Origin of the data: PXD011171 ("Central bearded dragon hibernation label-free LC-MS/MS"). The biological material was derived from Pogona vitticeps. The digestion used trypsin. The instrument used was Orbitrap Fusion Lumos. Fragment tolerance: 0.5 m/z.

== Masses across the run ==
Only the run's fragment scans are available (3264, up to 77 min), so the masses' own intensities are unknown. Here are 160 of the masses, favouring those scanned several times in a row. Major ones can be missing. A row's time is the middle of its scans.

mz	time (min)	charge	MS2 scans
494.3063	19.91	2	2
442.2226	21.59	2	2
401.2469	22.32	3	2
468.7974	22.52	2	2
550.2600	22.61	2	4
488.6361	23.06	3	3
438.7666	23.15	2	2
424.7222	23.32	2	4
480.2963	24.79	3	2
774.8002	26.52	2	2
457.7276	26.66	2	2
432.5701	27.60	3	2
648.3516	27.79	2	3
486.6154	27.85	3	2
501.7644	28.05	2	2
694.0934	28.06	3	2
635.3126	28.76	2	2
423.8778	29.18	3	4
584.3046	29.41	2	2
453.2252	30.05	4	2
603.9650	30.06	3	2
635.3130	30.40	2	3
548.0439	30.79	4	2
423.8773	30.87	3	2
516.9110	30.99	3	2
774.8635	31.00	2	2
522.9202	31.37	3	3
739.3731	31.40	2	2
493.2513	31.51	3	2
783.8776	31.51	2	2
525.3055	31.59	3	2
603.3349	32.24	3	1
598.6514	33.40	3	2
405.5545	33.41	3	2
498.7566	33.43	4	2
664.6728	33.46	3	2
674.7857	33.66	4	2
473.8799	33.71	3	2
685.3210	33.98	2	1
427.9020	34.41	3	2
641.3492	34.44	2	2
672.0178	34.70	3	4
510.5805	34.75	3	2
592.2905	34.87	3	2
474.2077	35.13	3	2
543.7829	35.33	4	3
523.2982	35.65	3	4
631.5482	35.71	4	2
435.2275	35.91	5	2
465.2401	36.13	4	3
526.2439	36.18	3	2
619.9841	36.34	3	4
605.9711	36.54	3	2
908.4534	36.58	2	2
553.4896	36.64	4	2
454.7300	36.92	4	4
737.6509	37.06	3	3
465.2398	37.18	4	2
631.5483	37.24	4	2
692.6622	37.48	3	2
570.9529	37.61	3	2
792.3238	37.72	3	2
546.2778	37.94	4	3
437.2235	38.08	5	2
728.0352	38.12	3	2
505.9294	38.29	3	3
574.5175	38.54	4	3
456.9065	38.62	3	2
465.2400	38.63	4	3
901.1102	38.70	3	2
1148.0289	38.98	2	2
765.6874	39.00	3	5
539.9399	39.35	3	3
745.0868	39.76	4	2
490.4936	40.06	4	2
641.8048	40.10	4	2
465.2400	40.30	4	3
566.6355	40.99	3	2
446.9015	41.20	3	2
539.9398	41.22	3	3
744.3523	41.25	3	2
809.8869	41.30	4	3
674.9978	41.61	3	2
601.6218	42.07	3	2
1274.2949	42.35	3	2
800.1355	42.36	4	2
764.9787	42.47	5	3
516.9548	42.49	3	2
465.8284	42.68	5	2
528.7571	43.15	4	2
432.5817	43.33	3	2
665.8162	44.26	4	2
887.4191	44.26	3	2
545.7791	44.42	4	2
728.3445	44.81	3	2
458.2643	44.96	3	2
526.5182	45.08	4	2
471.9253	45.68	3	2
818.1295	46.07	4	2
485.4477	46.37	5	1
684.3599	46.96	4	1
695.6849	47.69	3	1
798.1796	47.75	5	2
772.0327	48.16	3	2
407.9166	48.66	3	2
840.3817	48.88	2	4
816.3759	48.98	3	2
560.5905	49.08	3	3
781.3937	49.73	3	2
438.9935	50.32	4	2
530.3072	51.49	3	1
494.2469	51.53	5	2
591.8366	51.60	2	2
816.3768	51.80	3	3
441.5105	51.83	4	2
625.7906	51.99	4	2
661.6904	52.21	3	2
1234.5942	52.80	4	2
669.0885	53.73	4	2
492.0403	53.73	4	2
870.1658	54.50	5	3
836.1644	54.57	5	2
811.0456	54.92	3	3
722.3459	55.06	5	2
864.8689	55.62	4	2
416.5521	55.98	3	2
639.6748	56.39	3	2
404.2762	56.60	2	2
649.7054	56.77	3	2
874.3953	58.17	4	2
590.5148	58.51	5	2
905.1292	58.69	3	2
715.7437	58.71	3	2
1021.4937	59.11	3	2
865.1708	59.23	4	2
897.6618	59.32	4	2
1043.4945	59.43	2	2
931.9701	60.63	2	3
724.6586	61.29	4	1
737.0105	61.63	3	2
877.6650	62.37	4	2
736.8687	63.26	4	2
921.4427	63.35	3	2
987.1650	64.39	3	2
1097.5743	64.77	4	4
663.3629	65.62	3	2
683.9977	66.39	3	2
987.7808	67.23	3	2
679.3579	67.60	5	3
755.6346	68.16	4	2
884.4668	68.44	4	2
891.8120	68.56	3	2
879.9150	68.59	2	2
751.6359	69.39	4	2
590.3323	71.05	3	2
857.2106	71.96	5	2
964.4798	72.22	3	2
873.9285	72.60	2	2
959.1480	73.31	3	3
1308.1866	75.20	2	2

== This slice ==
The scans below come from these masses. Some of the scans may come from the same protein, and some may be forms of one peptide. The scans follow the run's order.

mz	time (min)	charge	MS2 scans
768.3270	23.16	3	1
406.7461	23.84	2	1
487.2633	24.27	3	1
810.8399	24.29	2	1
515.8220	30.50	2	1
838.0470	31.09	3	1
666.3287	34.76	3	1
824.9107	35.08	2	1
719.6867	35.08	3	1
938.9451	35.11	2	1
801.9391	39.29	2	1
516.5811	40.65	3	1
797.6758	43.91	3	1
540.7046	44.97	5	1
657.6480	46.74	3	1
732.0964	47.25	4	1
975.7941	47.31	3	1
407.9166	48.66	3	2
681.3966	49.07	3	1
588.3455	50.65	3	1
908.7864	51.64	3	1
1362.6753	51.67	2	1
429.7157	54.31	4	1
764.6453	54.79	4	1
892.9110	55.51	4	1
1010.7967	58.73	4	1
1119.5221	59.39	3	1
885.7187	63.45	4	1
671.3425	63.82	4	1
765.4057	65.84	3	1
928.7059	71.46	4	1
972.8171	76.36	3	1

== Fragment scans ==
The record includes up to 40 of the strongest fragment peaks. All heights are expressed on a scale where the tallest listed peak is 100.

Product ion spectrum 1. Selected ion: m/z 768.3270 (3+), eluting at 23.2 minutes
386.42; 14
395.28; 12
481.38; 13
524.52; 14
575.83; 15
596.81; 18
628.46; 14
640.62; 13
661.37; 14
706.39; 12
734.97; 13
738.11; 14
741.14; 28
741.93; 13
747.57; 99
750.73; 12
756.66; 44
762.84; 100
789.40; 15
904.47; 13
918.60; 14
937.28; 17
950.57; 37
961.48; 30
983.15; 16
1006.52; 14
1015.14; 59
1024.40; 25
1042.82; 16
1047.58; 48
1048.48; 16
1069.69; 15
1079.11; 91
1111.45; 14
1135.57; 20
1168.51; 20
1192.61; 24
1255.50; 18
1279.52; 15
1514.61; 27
Candidates, best first: unassigned

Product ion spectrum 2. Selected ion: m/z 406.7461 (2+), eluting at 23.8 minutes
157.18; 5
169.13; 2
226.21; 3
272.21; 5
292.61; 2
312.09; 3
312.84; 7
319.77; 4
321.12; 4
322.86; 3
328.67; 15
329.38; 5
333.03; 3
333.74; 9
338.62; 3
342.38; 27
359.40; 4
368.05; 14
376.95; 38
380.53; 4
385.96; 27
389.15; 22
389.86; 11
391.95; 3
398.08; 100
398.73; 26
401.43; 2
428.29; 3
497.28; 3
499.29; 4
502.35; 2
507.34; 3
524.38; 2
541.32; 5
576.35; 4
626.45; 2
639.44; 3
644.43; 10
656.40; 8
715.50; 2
Candidates, best first: {"KAQRGPR": "low"}
Fragment ions:
- y1-H2O, 157.18
- y2, 272.21
- y3, 329.38
- p-H2O^2, 398.08
- p-NH3^2, 398.73
- b5-NH3, 524.38
- b5, 541.32

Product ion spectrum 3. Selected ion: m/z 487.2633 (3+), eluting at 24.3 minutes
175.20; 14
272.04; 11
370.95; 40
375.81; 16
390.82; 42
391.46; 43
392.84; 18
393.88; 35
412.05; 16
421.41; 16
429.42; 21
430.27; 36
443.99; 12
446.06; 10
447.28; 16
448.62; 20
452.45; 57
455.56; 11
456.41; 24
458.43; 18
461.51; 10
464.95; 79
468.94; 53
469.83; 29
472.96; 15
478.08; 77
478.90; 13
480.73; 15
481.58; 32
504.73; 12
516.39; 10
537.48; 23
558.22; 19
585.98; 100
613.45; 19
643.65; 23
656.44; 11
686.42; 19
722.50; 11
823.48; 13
Candidates, best first: {"SSDPHIHKKPTGR": "high"}
Source protein: Transmembrane protein 94 isoform X1 (TMEM94, A0A6J0UJ85)
Fragment ions:
- y1 or b2, 175.20
- b3-H2O, 272.04
- y11^3 or b12^3, 429.42
- y4, 430.27
- y12^3, 458.43
- y8^2, 468.94
- p-H2O^3, 481.58
- y9^2, 537.48
- y5, 558.22
- y10^2, 585.98
- y11^2 or b12^2, 643.65
- y6, 686.42
- y7, 823.48

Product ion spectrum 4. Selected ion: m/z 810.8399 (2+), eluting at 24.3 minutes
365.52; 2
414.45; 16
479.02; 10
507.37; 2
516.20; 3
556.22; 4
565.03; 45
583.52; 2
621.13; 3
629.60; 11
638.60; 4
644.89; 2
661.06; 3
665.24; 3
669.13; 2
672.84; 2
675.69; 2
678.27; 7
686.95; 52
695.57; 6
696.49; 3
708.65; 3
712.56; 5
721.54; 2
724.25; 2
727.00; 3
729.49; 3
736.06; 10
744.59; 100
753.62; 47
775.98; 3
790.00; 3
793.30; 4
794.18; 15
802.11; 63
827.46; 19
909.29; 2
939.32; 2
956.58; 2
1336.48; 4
Candidates, best first: unidentified

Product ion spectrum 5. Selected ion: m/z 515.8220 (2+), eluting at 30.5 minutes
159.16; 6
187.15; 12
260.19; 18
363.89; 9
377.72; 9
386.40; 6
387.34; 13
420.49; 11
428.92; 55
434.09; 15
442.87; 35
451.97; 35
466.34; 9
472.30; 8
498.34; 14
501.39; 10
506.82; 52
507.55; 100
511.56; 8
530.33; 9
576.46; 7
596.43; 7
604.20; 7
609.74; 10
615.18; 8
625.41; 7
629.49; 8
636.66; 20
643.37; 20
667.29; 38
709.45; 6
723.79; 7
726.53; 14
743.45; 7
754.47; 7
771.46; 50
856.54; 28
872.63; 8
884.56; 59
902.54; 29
Candidates, best first: {"GTTLKNKLR": "medium"}
Source protein: Leiomodin-1 (LMOD1, A0A6J0ST44), if the peptide is right
Fragment ions:
- b2, 159.16
- b3, 260.19
- y6^2, 386.40
- b8^2, 428.92
- b5, 501.39
- p-H2O^2, 506.82
- y4, 530.33
- b6, 615.18
- b7-NH3, 726.53
- b7, 743.45
- y6-NH3, 754.47
- y6, 771.46
- b8, 856.54
- y7, 872.63

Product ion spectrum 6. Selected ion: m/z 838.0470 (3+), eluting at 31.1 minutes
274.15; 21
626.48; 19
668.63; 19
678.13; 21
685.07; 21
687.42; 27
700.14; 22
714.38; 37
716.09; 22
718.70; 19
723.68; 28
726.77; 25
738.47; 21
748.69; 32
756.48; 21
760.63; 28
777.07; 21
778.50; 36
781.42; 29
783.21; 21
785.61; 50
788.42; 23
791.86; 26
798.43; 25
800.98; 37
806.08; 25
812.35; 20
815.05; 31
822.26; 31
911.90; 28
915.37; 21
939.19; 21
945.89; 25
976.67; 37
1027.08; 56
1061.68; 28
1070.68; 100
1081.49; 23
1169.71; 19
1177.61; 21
Candidates, best first: {"SADVSTEGETRQHQAAAHSNMER": "high"}
Source protein: Xin actin-binding repeat-containing protein 2 isoform X1 (XIRP2, A0ABM5EXT8)
Fragment ions:
- b3, 274.15
- y11^2 or b18^3, 626.48
- y18^3, 685.07
- b13^2, 700.14
- y19^3, 714.38
- y21^3, 785.61
- y16^2, 911.90
- y8, 915.37
- b18^2, 939.19
- y17^2, 976.67
- y18^2, 1027.08
- y19-H2O^2, 1061.68
- y19^2, 1070.68
- b22^2, 1169.71
- y21^2, 1177.61

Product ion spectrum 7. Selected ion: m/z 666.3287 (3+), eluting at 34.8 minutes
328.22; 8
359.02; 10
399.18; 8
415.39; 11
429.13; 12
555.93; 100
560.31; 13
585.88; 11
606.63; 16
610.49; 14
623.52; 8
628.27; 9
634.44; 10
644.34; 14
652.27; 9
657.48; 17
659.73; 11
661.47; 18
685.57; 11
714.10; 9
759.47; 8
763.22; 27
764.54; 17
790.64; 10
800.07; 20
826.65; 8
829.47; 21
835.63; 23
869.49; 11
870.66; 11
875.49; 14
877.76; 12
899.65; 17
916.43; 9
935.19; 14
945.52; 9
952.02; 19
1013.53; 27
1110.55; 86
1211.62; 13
Candidates, best first: {"GAAGAAASASATPPSPGDAEGKR": "high"}
Source protein: LanC-like protein 2 (LANCL2, A0A6J0U2G4)
Fragment ions:
- b5, 328.22
- b6, 399.18
- y8^2, 415.39
- y11^2, 555.93
- y5, 560.31
- y12^2, 606.63
- b9, 628.27
- y14^2, 685.57
- y16^2, 764.54
- y17^2, 800.07
- y8, 829.47
- y18^2, 835.63
- y20^2, 899.65
- y9, 916.43
- y21^2, 935.19
- y10, 1013.53
- y11, 1110.55
- y12, 1211.62

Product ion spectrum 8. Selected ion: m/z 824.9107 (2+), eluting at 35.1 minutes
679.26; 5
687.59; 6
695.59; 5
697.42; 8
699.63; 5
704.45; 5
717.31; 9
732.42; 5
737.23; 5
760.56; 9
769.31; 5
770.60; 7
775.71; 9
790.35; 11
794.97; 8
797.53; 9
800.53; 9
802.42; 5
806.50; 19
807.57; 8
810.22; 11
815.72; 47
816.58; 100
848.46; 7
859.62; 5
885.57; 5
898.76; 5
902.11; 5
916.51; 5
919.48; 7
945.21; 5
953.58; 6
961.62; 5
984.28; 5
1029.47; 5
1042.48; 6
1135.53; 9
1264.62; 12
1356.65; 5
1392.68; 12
Candidates, best first: {"QKKESEAMQWQQK": "high"}
Source protein: Moesin (MSN, A0ABM5EVX4)
Fragment ions:
- y5, 717.31
- p-H2O^2, 815.72
- y6, 848.46
- y7, 919.48
- b9-H2O, 1042.48
- y9, 1135.53
- y10, 1264.62
- b11-H2O, 1356.65
- y11, 1392.68

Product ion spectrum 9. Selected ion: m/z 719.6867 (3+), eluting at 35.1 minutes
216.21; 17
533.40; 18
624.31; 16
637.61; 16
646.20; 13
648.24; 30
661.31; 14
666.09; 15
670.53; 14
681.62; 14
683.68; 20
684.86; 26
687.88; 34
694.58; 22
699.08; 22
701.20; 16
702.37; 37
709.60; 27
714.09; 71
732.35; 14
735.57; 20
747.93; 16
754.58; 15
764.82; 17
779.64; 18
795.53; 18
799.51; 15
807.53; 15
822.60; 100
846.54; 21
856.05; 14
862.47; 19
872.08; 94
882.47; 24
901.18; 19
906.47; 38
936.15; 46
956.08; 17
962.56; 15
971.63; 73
Candidates, best first: {"SQAKVSSSSTETRVNEMTSK": "high"}
Source protein: Xin actin-binding repeat-containing protein 2 isoform X1 (XIRP2, A0ABM5EXT8)
Fragment ions:
- b2 or y2-H2O, 216.21
- y9^2, 533.40
- y11^2 or y18^3, 648.24
- y6, 709.60
- p-H2O^3, 714.09
- y13^2, 735.57
- y15^2, 822.60
- b16^2, 846.54
- b9, 862.47
- y16^2, 872.08
- y17^2, 936.15
- b18^2 or y18-H2O^2, 962.56
- y18^2, 971.63

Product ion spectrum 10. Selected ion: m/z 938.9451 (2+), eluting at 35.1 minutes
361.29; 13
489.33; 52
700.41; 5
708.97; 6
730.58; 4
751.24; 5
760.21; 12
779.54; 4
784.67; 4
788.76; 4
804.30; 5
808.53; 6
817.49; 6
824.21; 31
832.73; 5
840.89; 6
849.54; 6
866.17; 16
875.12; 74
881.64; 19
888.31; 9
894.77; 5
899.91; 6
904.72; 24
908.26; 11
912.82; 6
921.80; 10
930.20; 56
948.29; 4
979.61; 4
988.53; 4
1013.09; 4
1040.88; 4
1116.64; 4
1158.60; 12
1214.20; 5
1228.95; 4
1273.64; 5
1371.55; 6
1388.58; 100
Candidates, best first: unassigned

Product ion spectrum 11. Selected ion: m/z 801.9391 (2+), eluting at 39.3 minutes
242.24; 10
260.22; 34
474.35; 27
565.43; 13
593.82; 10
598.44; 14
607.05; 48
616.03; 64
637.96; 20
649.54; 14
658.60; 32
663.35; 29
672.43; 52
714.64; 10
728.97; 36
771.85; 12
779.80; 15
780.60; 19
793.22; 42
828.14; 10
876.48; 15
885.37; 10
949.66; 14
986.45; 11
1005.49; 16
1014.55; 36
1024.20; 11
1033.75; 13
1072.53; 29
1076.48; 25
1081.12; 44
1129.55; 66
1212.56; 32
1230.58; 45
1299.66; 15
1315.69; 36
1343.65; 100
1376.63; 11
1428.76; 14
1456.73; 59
Candidates, best first: unknown

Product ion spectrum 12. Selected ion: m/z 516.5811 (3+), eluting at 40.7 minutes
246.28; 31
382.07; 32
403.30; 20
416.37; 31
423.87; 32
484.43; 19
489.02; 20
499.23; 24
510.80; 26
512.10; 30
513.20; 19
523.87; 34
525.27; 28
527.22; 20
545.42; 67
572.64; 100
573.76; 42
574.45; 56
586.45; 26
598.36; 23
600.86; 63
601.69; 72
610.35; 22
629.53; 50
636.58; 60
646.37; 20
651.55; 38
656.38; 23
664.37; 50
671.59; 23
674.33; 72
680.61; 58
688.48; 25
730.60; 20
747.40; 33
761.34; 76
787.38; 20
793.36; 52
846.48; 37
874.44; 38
Candidates, best first: {"STGRDEDLEELQR": "high"}
Source protein: Actin-binding LIM protein 1 isoform X21 (ABLIM1, A0ABM5G1U4)
Fragment ions:
- b3, 246.28
- y3, 416.37
- b5-H2O, 499.23
- p-H2O^3, 510.80
- y4, 545.42
- b6, 646.37
- y5-H2O, 656.38
- y11-H2O^2, 671.59
- y5, 674.33
- y11^2, 680.61
- b7, 761.34
- y6, 787.38
- b8, 874.44

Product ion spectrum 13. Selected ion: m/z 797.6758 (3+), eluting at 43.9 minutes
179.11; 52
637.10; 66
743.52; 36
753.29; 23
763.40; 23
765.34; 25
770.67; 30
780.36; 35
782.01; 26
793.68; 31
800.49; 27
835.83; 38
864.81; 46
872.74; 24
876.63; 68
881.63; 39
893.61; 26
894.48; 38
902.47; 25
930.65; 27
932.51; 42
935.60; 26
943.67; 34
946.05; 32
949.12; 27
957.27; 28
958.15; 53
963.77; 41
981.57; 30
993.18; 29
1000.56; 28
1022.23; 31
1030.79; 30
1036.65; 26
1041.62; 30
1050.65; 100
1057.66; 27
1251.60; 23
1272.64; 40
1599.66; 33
Candidates, best first: {"ADGSAVPGSRVHEEDDEYAGGLC[+57.0215]": "fairly high"}
Source protein: Gamma-soluble NSF attachment protein (NAPG, A0A6J0TSN5)
Fragment ions:
- y1, 179.11
- b17^2, 876.63
- y17^2, 946.05
- b18-H2O^2, 949.12
- b18^2, 958.15
- b19^2, 993.18
- b20^2, 1022.23
- y19^2, 1030.79
- b21-H2O^2, 1041.62
- b21^2, 1050.65

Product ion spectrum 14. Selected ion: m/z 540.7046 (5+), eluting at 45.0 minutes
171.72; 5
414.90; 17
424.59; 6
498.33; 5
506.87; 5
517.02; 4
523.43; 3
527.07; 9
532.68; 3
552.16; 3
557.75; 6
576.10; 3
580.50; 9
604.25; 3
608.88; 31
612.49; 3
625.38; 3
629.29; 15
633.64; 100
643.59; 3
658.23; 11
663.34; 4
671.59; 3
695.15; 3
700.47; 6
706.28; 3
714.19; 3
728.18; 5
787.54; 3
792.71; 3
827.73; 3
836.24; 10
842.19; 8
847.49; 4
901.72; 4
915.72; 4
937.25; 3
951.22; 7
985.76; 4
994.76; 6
Candidates, best first: unidentified

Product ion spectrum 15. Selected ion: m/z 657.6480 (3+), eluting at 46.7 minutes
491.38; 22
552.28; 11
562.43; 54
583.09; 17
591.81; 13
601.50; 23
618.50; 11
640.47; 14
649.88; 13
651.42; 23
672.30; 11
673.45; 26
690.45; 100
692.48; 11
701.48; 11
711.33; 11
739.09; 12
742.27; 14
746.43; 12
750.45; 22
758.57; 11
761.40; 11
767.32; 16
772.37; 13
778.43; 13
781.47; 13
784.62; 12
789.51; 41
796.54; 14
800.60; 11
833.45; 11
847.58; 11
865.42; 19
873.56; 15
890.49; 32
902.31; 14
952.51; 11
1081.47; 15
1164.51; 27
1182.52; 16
Candidates, best first: {"MEKYVVDSETVQANMAR": "high"}
Source protein: Synaptopodin-2 isoform X1 (SYNPO2, A0A6J0SQE1)
Fragment ions:
- y4, 491.38
- b4, 552.28
- y5, 562.43
- b10-H2O^2, 583.09
- b10^2, 591.81
- b5, 651.42
- y6-NH3, 673.45
- y6, 690.45
- b6, 750.45
- y7-NH3, 772.37
- y7, 789.51
- b7, 865.42
- y8, 890.49
- b8, 952.51
- b9, 1081.47
- b10, 1182.52

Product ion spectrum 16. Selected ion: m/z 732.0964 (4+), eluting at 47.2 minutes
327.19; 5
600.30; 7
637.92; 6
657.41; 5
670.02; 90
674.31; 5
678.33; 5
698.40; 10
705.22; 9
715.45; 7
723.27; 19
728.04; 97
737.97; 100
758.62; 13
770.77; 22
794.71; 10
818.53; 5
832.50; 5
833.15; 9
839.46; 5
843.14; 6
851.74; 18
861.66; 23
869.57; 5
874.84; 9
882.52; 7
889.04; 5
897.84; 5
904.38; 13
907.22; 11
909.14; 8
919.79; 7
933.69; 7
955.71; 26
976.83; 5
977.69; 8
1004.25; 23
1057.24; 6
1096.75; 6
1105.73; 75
Candidates, best first: {"QSGASDAVPC[+57.0215]NHWSEGGRGSVELAQAVR": "high"}
Source protein: formate--tetrahydrofolate ligase (MTHFD1L, A0ABM5G166)
Fragment ions:
- b7-NH3, 600.30
- y6, 657.41
- b8-H2O, 698.40
- y19^3, 705.22
- y15^2, 758.62
- y21^3, 770.77
- y16^2, 851.74
- y24^3 or b17-H2O^2, 861.66
- y26^3, 904.38
- y19^2, 1057.24
- y20^2, 1105.73

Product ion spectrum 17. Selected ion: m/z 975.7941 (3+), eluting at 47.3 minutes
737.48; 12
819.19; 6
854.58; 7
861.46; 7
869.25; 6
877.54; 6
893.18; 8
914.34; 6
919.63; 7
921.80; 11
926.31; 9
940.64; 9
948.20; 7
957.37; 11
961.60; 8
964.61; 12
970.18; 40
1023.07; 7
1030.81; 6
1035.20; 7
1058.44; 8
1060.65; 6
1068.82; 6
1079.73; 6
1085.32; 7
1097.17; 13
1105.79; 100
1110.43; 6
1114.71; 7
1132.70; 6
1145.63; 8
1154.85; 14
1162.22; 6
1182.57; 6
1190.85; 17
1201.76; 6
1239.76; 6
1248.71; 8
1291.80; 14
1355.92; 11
Candidates, best first: {"QSGASDAVPC[+57.0215]NHWSEGGRGSVELAQAVR": "low"}
Source protein: formate--tetrahydrofolate ligase (MTHFD1L, A0ABM5G166), if the peptide is right
Fragment ions:
- y20^3, 737.48
- p-H2O^3, 970.18
- y20^2, 1105.79
- y21^2, 1154.85
- y22^2, 1190.85
- y24^2, 1291.80
- y26^2, 1355.92

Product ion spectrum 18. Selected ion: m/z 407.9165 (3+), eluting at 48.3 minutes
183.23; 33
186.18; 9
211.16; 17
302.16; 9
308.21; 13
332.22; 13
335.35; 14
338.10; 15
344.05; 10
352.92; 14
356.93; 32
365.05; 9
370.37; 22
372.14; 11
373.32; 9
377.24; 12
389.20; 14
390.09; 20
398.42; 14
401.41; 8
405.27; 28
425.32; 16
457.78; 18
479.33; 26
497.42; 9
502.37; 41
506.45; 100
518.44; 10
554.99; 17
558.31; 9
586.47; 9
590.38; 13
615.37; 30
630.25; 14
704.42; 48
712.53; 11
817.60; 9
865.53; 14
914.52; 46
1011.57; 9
Candidates, best first: {"IPPPLPQFGKK": "high"}
Source protein: Creatine kinase S-type, mitochondrial (CKMT2, A0A6J0TID5)
Fragment ions:
- a2, 183.23
- b2, 211.16
- b3, 308.21
- y3, 332.22
- y9^3, 338.10
- y6^2, 352.92
- y10^3, 370.37
- b7^2, 372.14
- a4, 377.24
- b4, 405.27
- y8^2, 457.78
- y4, 479.33
- y9^2, 506.45
- b5, 518.44
- y10^2, 554.99
- y5-NH3, 590.38
- b6, 615.37
- y6, 704.42
- y7, 817.60
- y8, 914.52
- y9, 1011.57

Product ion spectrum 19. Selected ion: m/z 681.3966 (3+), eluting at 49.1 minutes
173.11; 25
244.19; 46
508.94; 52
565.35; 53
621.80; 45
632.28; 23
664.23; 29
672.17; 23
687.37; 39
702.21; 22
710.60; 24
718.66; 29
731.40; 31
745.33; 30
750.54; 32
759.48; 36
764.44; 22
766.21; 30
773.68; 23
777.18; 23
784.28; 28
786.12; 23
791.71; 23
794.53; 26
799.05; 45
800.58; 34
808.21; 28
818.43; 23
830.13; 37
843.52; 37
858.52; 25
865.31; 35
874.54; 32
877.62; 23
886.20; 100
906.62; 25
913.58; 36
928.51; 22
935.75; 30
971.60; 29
Candidates, best first: {"TAVPRPHQELLITTGAIPK": "high"}
Source protein: Synaptopodin-2 isoform X1 (SYNPO2, A0A6J0SQE1)
Fragment ions:
- b2, 173.11
- y2, 244.19
- b9^2, 508.94
- b10^2, 565.35
- b11^2, 621.80
- y7, 687.37
- b7 or y14^2, 759.48
- b15-H2O^2, 799.05
- y8, 800.58
- b15^2, 808.21
- b16^2, 843.52
- y16^2, 886.20
- y9, 913.58
- y17^2, 935.75

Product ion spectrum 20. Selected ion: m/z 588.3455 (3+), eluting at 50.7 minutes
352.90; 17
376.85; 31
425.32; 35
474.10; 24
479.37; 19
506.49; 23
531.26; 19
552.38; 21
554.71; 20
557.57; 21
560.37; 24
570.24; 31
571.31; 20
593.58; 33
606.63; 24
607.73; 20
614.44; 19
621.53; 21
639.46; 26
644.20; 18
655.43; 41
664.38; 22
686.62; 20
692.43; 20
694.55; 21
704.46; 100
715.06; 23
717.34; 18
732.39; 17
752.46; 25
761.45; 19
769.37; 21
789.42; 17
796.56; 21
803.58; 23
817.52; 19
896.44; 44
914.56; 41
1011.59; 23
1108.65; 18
Compared with scan 18, the neutral mass is about 541.29 Da heavier. Shared peaks include that scan's y4, y6, y6^2, y7, y8, y9, y9^2 and y10^2. Moved by the same mass: that scan's b2 to 752.46 (b7 here).
Candidates, best first: {"GQDIKIPPPLPQFGKK": "high"}
Source protein: Creatine kinase S-type, mitochondrial (CKMT2, A0A6J0TID5)
Fragment ions:
- y6^2, 352.90
- b7^2, 376.85
- b8^2, 425.32
- b9^2, 474.10
- y4, 479.37
- y9^2, 506.49
- y10^2, 554.71
- b6, 655.43
- y6, 704.46
- y13^2, 732.39
- b7, 752.46
- y14^2, 789.42
- y7, 817.52
- y8, 914.56
- y9, 1011.59
- y10, 1108.65

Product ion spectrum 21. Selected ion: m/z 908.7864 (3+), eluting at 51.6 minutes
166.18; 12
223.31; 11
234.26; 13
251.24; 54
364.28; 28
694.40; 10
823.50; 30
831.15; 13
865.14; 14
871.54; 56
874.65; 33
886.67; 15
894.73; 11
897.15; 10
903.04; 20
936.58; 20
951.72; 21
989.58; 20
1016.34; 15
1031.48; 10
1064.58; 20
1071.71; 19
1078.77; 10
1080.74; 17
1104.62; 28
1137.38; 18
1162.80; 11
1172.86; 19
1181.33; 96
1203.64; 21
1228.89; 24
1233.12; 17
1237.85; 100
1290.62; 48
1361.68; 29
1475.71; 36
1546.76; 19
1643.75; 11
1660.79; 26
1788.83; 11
Candidates, best first: {"IHISDQELQNANASVDDSRLEELK": "high"}
Source protein: E1 ubiquitin-activating enzyme (UBA1, A0A6J0U4P9)
Fragment ions:
- a2, 223.31
- b2, 251.24
- b3, 364.28
- b6, 694.40
- b7, 823.50
- y15^2, 831.15
- y23^3, 871.54
- y7, 874.65
- p-H2O^3, 903.04
- b8, 936.58
- y17^2, 951.72
- y8, 989.58
- y18^2, 1016.34
- b9, 1064.58
- y9, 1104.62
- y20^2, 1137.38
- y21^2, 1181.33
- y10, 1203.64
- y22-H2O^2, 1228.89
- b22^2, 1233.12
- y22^2, 1237.85
- y11, 1290.62
- y12, 1361.68
- y13, 1475.71
- y14, 1546.76
- y15-NH3, 1643.75
- y15, 1660.79
- y16, 1788.83

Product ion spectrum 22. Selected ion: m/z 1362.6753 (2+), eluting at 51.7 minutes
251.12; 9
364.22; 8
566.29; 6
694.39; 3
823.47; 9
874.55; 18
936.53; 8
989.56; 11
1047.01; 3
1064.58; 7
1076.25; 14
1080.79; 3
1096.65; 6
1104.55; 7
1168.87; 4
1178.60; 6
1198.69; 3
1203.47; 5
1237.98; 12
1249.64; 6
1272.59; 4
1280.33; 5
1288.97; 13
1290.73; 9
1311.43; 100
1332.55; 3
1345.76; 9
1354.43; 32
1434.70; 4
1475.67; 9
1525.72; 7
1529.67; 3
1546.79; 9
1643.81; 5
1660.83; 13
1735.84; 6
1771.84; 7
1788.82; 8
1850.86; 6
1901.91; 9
The same neutral mass as scan 21, at another charge and at about the same time. Recurring here: scan 21's y8, y9, y11, y13, y14, y15, y16 and y22^2.
Candidates, best first: {"IHISDQELQNANASVDDSRLEELK": "high"}
Source protein: E1 ubiquitin-activating enzyme (UBA1, A0A6J0U4P9)
Fragment ions:
- b2, 251.12
- b3, 364.22
- b5, 566.29
- b6, 694.39
- b7, 823.47
- y7, 874.55
- b8, 936.53
- y8, 989.56
- b9, 1064.58
- y9, 1104.55
- b10, 1178.60
- y22^2, 1237.98
- b11, 1249.64
- y11-H2O, 1272.59
- y11, 1290.73
- b12-H2O, 1345.76
- b13, 1434.70
- y13, 1475.67
- y14-NH3, 1529.67
- y14, 1546.79
- y15-NH3, 1643.81
- y15, 1660.83
- b16, 1735.84
- y16-NH3, 1771.84
- y16, 1788.82
- b17, 1850.86
- y17, 1901.91

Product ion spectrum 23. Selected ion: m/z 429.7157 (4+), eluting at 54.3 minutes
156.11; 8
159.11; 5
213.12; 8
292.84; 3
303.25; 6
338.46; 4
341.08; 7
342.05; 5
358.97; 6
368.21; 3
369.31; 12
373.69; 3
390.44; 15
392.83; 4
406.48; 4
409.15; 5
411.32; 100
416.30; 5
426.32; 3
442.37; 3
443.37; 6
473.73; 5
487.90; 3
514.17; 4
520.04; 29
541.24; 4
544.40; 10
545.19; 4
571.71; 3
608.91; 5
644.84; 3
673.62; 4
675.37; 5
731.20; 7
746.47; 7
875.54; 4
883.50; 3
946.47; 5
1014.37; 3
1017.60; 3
Candidates, best first: {"SAPDEKAAAEAMKIFH": "high"}
Source protein: glutathione transferase (LOC110081254, A0A6J0U0U1)
Fragment ions:
- y1, 156.11
- b2, 159.11
- y2, 303.25
- y3, 416.30
- y8^2, 473.73
- y14^3, 520.04
- y4, 544.40
- y11^2, 608.91
- y12^2, 673.62
- y5, 675.37
- y6, 746.47
- y7, 875.54
- y8, 946.47
- y9, 1017.60

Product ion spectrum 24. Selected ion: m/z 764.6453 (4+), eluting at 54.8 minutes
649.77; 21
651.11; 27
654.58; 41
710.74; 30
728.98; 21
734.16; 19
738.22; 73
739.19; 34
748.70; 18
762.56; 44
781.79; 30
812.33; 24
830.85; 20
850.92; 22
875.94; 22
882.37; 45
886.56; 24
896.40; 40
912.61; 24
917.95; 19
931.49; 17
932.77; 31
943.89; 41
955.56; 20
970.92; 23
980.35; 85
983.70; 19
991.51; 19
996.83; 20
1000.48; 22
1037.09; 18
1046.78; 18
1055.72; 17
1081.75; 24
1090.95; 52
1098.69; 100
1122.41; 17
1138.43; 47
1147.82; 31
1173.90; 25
Candidates, best first: {"KIEPELASDDPVTSHDSSTNGLINFIKK": "fairly high"}
Source protein: Glucose-6-phosphate isomerase (GPI, A0ABM5EUY0)
Fragment ions:
- y5, 649.77
- b6, 710.74
- y6, 762.56
- b7, 781.79
- y7, 875.94
- y17^2, 931.49
- y8, 932.77
- b9, 983.70
- b19-H2O^2, 996.83
- y19^2, 1037.09
- y9, 1046.78
- b10-NH3, 1081.75
- b21^2, 1090.95
- b10, 1098.69
- y21^2, 1138.43
- y10, 1147.82
- y22^2, 1173.90

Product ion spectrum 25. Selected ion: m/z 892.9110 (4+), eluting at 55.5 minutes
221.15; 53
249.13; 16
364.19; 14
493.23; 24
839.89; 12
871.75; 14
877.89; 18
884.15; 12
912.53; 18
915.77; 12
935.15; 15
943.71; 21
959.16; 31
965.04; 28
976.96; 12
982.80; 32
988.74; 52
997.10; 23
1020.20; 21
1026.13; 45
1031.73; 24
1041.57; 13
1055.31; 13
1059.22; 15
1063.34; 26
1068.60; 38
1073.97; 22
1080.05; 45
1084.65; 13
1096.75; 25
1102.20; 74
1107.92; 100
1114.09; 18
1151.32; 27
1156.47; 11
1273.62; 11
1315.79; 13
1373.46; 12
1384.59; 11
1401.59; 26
Candidates, best first: {"TFDEIASGFRQGGASQGDNKTPDEFHSLGADSQV": "fairly high"}
Source protein: Solute carrier family 2, facilitated glucose transporter member 1 (SLC2A1, A0ABM5EL50)
Fragment ions:
- a2, 221.15
- b2, 249.13
- b3, 364.19
- b4, 493.23
- y18^2, 959.16
- y28^3, 965.04
- y29^3, 988.74
- y30^3, 1026.13
- b21^2, 1084.65
- y21^2, 1102.20
- y32^3, 1107.92
- b33^3, 1151.32
- y13-NH3, 1384.59
- y13, 1401.59

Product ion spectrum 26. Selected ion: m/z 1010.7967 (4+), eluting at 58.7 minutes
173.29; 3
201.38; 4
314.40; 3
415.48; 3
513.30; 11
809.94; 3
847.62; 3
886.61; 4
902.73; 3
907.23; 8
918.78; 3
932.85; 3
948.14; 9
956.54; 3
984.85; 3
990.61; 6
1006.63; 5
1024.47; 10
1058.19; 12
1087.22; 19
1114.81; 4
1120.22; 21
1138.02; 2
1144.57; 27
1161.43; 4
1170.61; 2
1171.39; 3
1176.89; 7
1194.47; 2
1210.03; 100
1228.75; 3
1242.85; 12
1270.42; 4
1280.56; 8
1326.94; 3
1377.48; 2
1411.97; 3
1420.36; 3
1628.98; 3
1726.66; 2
Candidates, best first: {"TVLTPVATSTTQSTLLSPTESTEQIASRDERIAVPAIR": "fairly high"}
Source protein: Synaptopodin-2 isoform X1 (SYNPO2, A0A6J0SQE1)
Fragment ions:
- a2, 173.29
- b4, 415.48
- y9^2, 513.30
- y25^3, 918.78
- y9, 1024.47
- y31^3, 1120.22
- y21^2, 1170.61
- b24-H2O^2, 1228.75
- y23^2, 1270.42
- y24^2, 1326.94
- y25^2, 1377.48
- y26-H2O^2, 1411.97

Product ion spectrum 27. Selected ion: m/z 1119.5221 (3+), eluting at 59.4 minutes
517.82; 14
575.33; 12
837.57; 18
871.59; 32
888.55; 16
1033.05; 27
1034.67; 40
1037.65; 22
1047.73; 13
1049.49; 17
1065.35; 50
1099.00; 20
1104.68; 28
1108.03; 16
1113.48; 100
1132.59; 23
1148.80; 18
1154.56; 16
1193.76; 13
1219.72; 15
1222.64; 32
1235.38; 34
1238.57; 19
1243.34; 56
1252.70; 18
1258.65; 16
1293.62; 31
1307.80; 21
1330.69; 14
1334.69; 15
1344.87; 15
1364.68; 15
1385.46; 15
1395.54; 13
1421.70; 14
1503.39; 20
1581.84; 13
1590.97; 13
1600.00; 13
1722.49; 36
Candidates, best first: {"AEINGLAALGKYEGSGDEC[+57.0215]GAAGQSLYVANHAY": "fairly high"}
Source protein: Fructose-bisphosphate aldolase (ALDOC, A0ABM5ENT0)
Fragment ions:
- y5, 575.33
- y7, 837.57
- b18^2, 888.55
- y9, 1037.65
- p-H2O^3, 1113.48
- y11, 1222.64
- y24^2, 1252.70
- y12, 1293.62
- b13, 1330.69
- y26^2, 1344.87
- y13, 1364.68
- y14, 1421.70
- y15, 1581.84

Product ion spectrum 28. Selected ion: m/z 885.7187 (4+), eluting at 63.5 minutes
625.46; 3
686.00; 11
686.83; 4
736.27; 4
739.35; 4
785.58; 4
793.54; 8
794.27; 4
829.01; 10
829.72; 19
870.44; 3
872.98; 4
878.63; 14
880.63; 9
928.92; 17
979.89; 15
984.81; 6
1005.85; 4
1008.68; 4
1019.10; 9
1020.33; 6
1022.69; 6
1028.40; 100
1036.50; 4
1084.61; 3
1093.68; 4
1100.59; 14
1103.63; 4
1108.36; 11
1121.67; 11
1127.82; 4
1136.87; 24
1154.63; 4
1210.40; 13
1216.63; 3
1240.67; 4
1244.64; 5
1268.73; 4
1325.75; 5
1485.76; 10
Candidates, best first: {"LKPPFPADVGVFGC[+57.0215]PTTVANVETVAVAPTIC[+57.0215]RR": "fairly high"}
Source protein: NADH dehydrogenase [ubiquinone] flavoprotein 1, mitochondrial (NDUFV1, A0A6J0TPK3)
Fragment ions:
- y19^3, 686.00
- y14^2, 793.54
- y15^2, 829.01
- y16^2, 878.63
- y17^2, 928.92
- y18^2, 979.89
- y19-H2O^2, 1019.10
- b10, 1022.69
- y19^2, 1028.40
- b21^2, 1084.61
- a11, 1093.68
- y31^3, 1100.59
- b11-H2O, 1103.63
- y20^2, 1108.36
- b11, 1121.67
- y21^2, 1136.87
- y22^2, 1210.40
- b12, 1268.73
- b13, 1325.75
- b14, 1485.76

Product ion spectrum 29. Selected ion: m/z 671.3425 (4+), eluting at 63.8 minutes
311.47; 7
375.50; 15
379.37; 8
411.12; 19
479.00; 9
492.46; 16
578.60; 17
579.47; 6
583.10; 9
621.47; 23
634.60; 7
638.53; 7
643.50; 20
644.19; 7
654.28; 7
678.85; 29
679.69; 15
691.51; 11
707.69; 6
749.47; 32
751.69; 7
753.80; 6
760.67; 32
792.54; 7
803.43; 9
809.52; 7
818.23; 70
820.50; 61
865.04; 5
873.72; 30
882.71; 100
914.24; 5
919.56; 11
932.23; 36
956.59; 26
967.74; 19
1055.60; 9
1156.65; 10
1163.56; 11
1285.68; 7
Candidates, best first: {"HQILEQAVEDYAETVHQLSKTSR": "high"}
Source protein: Spectrin beta chain (SPTBN1, A0ABM5FDW6)
Fragment ions:
- b5^2, 311.47
- b6^2, 375.50
- b3, 379.37
- b7^2, 411.12
- y8^2, 479.00
- b4, 492.46
- y5, 578.60
- y5 isotope, 579.47
- b5, 621.47
- y11-H2O^2, 634.60
- y11^2, 643.50
- y12^2, 678.85
- y6, 691.51
- b6, 749.47
- y13-H2O^2, 751.69
- y13^2, 760.67
- a7, 792.54
- b7-NH3, 803.43
- y14^2, 818.23
- b7, 820.50
- y15-H2O^2, 873.72
- y15^2, 882.71
- b8, 919.56
- y16^2, 932.23
- y8, 956.59
- y17^2, 967.74
- y9, 1055.60
- y10, 1156.65
- b10, 1163.56
- y11, 1285.68

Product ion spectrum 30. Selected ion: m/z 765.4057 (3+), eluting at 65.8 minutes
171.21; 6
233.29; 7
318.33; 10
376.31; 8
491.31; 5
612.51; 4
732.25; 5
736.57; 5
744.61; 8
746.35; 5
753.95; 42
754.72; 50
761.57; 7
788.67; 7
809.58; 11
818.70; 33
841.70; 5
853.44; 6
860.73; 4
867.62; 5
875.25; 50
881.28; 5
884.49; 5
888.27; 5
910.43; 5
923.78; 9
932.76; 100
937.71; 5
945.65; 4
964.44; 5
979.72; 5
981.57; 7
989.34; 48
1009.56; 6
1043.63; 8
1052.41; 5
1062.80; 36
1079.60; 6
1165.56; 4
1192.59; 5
Candidates, best first: {"AVFIDLEPTVIDEVRTGTYR": "fairly high"}
Source protein: a variant or close relative of Tubulin alpha chain (LOC110078208, A0A6J0TNJ6)
Fragment ions:
- b2, 171.21
- b3, 318.33
- y8^2, 491.31
- y13^2, 753.95
- b7, 788.67
- y14-H2O^2, 809.58
- y14^2, 818.70
- b8-H2O, 867.62
- y15^2, 875.25
- y16-H2O^2, 923.78
- y16^2, 932.76
- y8, 981.57
- y17^2, 989.34
- y18^2, 1062.80
- y9-NH3, 1079.60

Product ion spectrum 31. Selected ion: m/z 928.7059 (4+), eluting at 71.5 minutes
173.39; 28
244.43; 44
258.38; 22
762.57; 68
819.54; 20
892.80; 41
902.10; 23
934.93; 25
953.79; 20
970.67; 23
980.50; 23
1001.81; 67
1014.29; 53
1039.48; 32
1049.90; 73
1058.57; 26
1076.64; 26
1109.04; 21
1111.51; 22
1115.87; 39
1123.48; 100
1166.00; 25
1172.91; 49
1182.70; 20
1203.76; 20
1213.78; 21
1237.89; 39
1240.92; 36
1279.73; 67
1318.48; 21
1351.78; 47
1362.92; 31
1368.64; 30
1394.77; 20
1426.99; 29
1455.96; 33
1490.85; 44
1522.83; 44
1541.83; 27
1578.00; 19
Candidates, best first: {"TVGMVAGDEESYEVFAEIFDPVIKVRHNGYDPK": "fairly high"}
Source protein: Creatine kinase S-type, mitochondrial (CKMT2, A0A6J0TID5)
Fragment ions:
- a2, 173.39
- y2, 244.43
- b3, 258.38
- y14^2 or y21-H2O^3, 819.54
- y17^2, 1014.29
- y18^2, 1049.90
- b11-H2O, 1058.57
- b11, 1076.64
- y29^3, 1109.04
- y19^2, 1123.48
- y20^2, 1172.91
- y10, 1213.78
- b13, 1368.64
- y24^2, 1426.99
- y13, 1522.83

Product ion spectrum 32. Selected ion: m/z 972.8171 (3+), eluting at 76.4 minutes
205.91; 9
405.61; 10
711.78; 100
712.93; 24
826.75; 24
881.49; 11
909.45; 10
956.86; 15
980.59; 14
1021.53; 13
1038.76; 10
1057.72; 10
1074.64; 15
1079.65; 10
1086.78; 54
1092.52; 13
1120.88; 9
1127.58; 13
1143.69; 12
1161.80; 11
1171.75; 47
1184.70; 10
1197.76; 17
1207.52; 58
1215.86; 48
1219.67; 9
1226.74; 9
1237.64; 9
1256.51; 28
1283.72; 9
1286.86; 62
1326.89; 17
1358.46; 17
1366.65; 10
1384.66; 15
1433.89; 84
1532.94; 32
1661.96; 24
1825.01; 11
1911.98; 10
Candidates, best first: {"TVGM[+15.9949]VAGDEESYEVFAEIFDPVIKVR": "high"}
Source protein: Creatine kinase S-type, mitochondrial (CKMT2, A0A6J0TID5)
Fragment ions:
- y6, 711.78
- y6 isotope, 712.93
- y7, 826.75
- y16^2, 956.86
- y17^2, 1021.53
- y9, 1086.78
- b11, 1092.52
- y20^2, 1171.75
- y10-H2O, 1197.76
- y21^2, 1207.52
- y10, 1215.86
- b12-H2O, 1237.64
- y22^2, 1256.51
- y11, 1286.86
- b13-H2O, 1366.65
- b13, 1384.66
- y12, 1433.89
- y13, 1532.94
- y14, 1661.96
- y15, 1825.01
- y16, 1911.98

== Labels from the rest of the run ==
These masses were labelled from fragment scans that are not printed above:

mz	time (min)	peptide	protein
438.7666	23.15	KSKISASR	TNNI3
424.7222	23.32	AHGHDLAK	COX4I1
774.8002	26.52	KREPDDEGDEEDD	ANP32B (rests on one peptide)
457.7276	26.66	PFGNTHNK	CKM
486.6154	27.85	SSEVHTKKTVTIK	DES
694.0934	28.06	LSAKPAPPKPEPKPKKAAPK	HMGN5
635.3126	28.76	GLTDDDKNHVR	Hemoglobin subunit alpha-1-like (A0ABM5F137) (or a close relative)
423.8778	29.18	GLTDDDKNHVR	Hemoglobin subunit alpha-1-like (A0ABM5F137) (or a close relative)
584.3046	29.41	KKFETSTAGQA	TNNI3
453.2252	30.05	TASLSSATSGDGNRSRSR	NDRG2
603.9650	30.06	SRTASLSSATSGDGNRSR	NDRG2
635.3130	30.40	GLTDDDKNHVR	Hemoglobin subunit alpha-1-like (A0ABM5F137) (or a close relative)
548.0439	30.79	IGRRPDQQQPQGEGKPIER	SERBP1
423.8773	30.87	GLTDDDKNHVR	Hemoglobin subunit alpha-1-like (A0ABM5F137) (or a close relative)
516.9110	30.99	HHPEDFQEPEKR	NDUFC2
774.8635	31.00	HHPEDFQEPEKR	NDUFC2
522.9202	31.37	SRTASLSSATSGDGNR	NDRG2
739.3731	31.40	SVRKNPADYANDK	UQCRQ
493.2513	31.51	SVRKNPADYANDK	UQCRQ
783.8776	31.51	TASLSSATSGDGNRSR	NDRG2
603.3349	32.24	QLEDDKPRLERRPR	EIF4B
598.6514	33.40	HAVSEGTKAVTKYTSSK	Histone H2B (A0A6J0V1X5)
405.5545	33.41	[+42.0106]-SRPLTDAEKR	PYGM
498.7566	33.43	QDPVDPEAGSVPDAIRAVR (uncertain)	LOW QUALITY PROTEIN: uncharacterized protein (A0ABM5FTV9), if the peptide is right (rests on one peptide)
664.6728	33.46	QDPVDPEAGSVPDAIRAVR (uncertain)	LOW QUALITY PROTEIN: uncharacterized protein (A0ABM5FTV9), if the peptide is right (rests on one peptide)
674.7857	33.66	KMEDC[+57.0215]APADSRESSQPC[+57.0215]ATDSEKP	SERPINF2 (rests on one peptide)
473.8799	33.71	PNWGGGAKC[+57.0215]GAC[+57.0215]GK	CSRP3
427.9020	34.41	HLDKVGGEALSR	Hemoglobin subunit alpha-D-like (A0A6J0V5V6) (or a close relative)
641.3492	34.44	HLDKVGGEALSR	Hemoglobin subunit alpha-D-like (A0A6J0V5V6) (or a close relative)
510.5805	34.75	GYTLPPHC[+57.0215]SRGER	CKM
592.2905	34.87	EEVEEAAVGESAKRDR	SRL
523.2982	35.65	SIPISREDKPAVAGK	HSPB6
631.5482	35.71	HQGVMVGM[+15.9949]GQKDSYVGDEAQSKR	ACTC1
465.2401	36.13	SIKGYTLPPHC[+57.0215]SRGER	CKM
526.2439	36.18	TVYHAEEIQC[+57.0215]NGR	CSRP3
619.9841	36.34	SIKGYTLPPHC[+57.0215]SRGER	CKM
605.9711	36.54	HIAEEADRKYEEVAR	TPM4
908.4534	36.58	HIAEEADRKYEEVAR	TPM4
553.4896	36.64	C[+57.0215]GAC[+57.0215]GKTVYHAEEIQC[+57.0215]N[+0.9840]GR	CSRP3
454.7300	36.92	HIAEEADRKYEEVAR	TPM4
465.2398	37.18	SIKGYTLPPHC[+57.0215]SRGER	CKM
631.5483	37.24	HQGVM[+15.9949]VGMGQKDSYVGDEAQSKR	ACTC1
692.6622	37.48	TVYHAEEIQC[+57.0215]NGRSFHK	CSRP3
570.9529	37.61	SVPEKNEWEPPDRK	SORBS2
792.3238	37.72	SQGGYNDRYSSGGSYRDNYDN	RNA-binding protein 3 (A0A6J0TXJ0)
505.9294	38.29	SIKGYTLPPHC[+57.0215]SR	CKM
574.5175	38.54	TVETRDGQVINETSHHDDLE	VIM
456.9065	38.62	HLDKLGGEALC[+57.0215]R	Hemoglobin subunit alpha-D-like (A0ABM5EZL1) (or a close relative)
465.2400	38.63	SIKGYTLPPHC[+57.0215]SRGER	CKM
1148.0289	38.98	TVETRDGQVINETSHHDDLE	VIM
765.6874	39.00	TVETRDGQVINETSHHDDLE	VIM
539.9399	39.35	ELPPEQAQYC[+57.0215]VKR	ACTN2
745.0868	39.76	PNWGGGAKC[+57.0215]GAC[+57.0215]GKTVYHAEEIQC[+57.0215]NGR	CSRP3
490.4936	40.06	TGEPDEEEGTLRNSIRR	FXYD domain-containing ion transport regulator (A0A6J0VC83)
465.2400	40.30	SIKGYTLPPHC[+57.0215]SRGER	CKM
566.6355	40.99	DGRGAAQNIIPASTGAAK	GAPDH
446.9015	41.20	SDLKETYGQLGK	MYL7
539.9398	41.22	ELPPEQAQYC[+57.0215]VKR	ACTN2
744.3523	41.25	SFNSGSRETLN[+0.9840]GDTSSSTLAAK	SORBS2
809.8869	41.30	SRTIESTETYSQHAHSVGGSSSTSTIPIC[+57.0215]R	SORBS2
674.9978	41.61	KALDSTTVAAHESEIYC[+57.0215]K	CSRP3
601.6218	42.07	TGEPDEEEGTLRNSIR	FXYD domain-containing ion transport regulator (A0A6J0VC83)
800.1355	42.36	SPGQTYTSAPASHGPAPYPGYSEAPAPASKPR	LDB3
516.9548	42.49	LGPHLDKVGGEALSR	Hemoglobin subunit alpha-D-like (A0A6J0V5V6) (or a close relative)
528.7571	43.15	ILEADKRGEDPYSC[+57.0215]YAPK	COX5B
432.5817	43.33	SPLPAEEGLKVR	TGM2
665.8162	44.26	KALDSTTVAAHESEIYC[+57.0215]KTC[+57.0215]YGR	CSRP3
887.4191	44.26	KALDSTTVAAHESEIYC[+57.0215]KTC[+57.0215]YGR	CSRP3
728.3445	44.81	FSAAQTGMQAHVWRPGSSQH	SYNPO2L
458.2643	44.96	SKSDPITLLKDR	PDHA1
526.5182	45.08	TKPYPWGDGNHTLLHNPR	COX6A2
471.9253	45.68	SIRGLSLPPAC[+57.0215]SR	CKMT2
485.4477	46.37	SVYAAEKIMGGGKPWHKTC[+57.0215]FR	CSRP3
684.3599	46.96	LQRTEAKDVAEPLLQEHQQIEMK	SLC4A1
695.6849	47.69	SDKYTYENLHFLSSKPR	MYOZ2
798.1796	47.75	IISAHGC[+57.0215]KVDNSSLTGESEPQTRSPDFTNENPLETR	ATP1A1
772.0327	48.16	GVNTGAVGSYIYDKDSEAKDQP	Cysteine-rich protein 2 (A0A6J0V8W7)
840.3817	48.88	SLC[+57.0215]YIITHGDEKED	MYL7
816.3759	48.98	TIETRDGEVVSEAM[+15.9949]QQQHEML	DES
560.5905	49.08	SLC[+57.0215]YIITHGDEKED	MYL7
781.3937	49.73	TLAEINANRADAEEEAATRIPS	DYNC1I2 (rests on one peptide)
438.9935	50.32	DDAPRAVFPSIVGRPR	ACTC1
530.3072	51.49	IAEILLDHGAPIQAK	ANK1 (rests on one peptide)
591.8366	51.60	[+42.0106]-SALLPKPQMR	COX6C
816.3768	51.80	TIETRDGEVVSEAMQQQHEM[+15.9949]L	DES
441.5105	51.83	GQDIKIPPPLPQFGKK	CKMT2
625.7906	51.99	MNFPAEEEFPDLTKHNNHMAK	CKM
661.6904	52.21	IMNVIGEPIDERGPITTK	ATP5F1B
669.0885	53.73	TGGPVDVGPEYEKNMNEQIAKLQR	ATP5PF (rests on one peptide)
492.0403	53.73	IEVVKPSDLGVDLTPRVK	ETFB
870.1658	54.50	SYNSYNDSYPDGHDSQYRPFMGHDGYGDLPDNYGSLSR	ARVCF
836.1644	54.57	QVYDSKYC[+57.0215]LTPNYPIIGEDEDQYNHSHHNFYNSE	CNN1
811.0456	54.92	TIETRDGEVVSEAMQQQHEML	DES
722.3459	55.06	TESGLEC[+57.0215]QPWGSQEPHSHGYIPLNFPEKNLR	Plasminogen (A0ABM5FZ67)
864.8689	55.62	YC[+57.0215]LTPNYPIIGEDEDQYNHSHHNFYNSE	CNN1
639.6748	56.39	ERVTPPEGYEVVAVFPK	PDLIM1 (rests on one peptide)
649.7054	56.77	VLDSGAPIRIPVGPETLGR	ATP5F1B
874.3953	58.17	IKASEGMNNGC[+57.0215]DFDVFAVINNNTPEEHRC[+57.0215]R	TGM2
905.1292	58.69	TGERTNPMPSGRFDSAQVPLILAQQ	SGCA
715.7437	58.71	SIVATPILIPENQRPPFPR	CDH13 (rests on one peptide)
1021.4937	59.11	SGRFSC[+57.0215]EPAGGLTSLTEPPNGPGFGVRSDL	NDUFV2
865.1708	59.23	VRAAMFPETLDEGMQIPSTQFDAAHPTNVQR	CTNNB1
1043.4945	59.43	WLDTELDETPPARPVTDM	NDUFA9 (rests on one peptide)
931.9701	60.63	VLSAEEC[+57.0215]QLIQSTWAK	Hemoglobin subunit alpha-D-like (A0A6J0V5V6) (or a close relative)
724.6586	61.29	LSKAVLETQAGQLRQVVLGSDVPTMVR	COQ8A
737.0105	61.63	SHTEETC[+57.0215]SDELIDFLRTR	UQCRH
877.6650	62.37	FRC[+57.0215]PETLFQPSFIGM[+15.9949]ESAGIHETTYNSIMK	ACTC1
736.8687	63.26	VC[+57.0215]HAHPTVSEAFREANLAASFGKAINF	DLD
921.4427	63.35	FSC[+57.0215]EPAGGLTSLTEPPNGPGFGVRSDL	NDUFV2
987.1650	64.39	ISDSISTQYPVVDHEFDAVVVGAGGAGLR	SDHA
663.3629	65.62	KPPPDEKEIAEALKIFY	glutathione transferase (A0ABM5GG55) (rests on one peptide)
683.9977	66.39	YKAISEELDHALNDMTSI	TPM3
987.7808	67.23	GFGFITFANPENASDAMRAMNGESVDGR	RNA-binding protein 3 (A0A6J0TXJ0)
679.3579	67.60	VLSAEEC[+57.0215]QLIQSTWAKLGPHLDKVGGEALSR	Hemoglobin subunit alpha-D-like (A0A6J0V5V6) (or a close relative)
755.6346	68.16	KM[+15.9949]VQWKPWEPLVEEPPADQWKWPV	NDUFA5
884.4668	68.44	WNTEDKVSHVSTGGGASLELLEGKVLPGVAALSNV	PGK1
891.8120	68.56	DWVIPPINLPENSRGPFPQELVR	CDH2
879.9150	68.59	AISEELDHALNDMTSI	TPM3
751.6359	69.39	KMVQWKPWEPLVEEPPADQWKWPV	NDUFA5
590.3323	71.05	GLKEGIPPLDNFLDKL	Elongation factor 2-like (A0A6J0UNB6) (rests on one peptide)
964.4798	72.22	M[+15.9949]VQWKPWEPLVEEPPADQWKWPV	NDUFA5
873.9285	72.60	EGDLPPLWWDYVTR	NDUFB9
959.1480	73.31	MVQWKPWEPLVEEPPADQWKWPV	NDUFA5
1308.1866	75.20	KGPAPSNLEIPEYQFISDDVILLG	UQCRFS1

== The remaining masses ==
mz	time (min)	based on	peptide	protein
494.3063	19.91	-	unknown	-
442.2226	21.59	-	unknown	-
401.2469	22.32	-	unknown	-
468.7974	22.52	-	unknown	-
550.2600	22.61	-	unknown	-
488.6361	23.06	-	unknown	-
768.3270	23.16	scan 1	unknown	-
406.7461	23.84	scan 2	KAQRGPR (uncertain)	-
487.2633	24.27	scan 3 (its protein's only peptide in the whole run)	SSDPHIHKKPTGR	TMEM94 (rests on one peptide)
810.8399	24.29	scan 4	unknown	-
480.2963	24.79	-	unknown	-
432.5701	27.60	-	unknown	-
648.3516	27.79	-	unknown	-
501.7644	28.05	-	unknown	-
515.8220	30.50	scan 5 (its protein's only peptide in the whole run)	GTTLKNKLR (uncertain)	LMOD1, if the peptide is right (rests on one peptide)
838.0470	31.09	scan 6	SADVSTEGETRQHQAAAHSNMER	XIRP2
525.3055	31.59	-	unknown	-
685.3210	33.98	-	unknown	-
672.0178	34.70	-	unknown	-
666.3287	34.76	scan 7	GAAGAAASASATPPSPGDAEGKR	LANCL2
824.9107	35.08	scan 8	QKKESEAMQWQQK	MSN
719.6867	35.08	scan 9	SQAKVSSSSTETRVNEMTSK	XIRP2
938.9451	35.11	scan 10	unknown	-
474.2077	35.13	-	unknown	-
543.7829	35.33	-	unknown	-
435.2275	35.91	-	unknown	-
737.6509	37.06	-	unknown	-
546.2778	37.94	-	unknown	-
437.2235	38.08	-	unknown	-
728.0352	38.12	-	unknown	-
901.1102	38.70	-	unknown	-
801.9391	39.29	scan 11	unknown	-
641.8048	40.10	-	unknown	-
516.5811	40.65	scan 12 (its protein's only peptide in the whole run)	STGRDEDLEELQR	ABLIM1 (rests on one peptide)
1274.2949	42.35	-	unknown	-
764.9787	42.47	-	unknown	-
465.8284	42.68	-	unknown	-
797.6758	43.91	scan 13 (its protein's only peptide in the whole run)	ADGSAVPGSRVHEEDDEYAGGLC[+57.0215]	NAPG (rests on one peptide)
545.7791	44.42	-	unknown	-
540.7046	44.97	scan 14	unknown	-
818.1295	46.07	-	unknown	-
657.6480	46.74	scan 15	MEKYVVDSETVQANMAR	SYNPO2
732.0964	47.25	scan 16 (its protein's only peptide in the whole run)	QSGASDAVPC[+57.0215]NHWSEGGRGSVELAQAVR	MTHFD1L (rests on one peptide)
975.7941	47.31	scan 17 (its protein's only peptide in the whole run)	QSGASDAVPC[+57.0215]NHWSEGGRGSVELAQAVR (uncertain)	MTHFD1L, if the peptide is right (rests on one peptide)
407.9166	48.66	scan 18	IPPPLPQFGKK	CKMT2
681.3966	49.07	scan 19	TAVPRPHQELLITTGAIPK	SYNPO2
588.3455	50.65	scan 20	GQDIKIPPPLPQFGKK	CKMT2
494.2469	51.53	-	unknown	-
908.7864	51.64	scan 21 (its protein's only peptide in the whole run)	IHISDQELQNANASVDDSRLEELK	UBA1 (rests on one peptide)
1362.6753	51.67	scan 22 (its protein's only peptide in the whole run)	IHISDQELQNANASVDDSRLEELK	UBA1 (rests on one peptide)
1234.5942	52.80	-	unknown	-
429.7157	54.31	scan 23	SAPDEKAAAEAMKIFH	glutathione transferase (A0A6J0U0U1)
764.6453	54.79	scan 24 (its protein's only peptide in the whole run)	KIEPELASDDPVTSHDSSTNGLINFIKK	GPI (rests on one peptide)
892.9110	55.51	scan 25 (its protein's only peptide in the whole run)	TFDEIASGFRQGGASQGDNKTPDEFHSLGADSQV	SLC2A1 (rests on one peptide)
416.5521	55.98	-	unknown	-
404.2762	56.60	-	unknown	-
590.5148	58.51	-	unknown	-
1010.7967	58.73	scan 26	TVLTPVATSTTQSTLLSPTESTEQIASRDERIAVPAIR	SYNPO2
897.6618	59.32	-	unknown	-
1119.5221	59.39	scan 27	AEINGLAALGKYEGSGDEC[+57.0215]GAAGQSLYVANHAY	ALDOC
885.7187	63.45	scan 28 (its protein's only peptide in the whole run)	LKPPFPADVGVFGC[+57.0215]PTTVANVETVAVAPTIC[+57.0215]RR	NDUFV1 (rests on one peptide)
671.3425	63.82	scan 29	HQILEQAVEDYAETVHQLSKTSR	SPTBN1
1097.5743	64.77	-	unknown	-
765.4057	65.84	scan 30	AVFIDLEPTVIDEVRTGTYR	a variant or close relative of Tubulin alpha chain (A0A6J0TNJ6)
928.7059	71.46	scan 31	TVGMVAGDEESYEVFAEIFDPVIKVRHNGYDPK	CKMT2
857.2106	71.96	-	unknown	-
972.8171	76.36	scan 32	TVGM[+15.9949]VAGDEESYEVFAEIFDPVIKVR	CKMT2

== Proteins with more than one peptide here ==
- Scans 6 and 9: 2 peptides of Xin actin-binding repeat-containing protein 2 isoform X1 (XIRP2, A0ABM5EXT8). These scans cover residues 150-169 and 1819-1841 of its 3397 residues.
- Scans 15, 19 and 26: 3 peptides of Synaptopodin-2 isoform X1 (SYNPO2, A0A6J0SQE1). These scans cover residues 122-140, 651-688 and 891-907 of its 1282 residues.
- Scans 18, 20, 31 and 32: 4 peptides of Creatine kinase S-type, mitochondrial (CKMT2, A0A6J0TID5). These scans cover residues 105-137 and 404-419 of its 419 residues.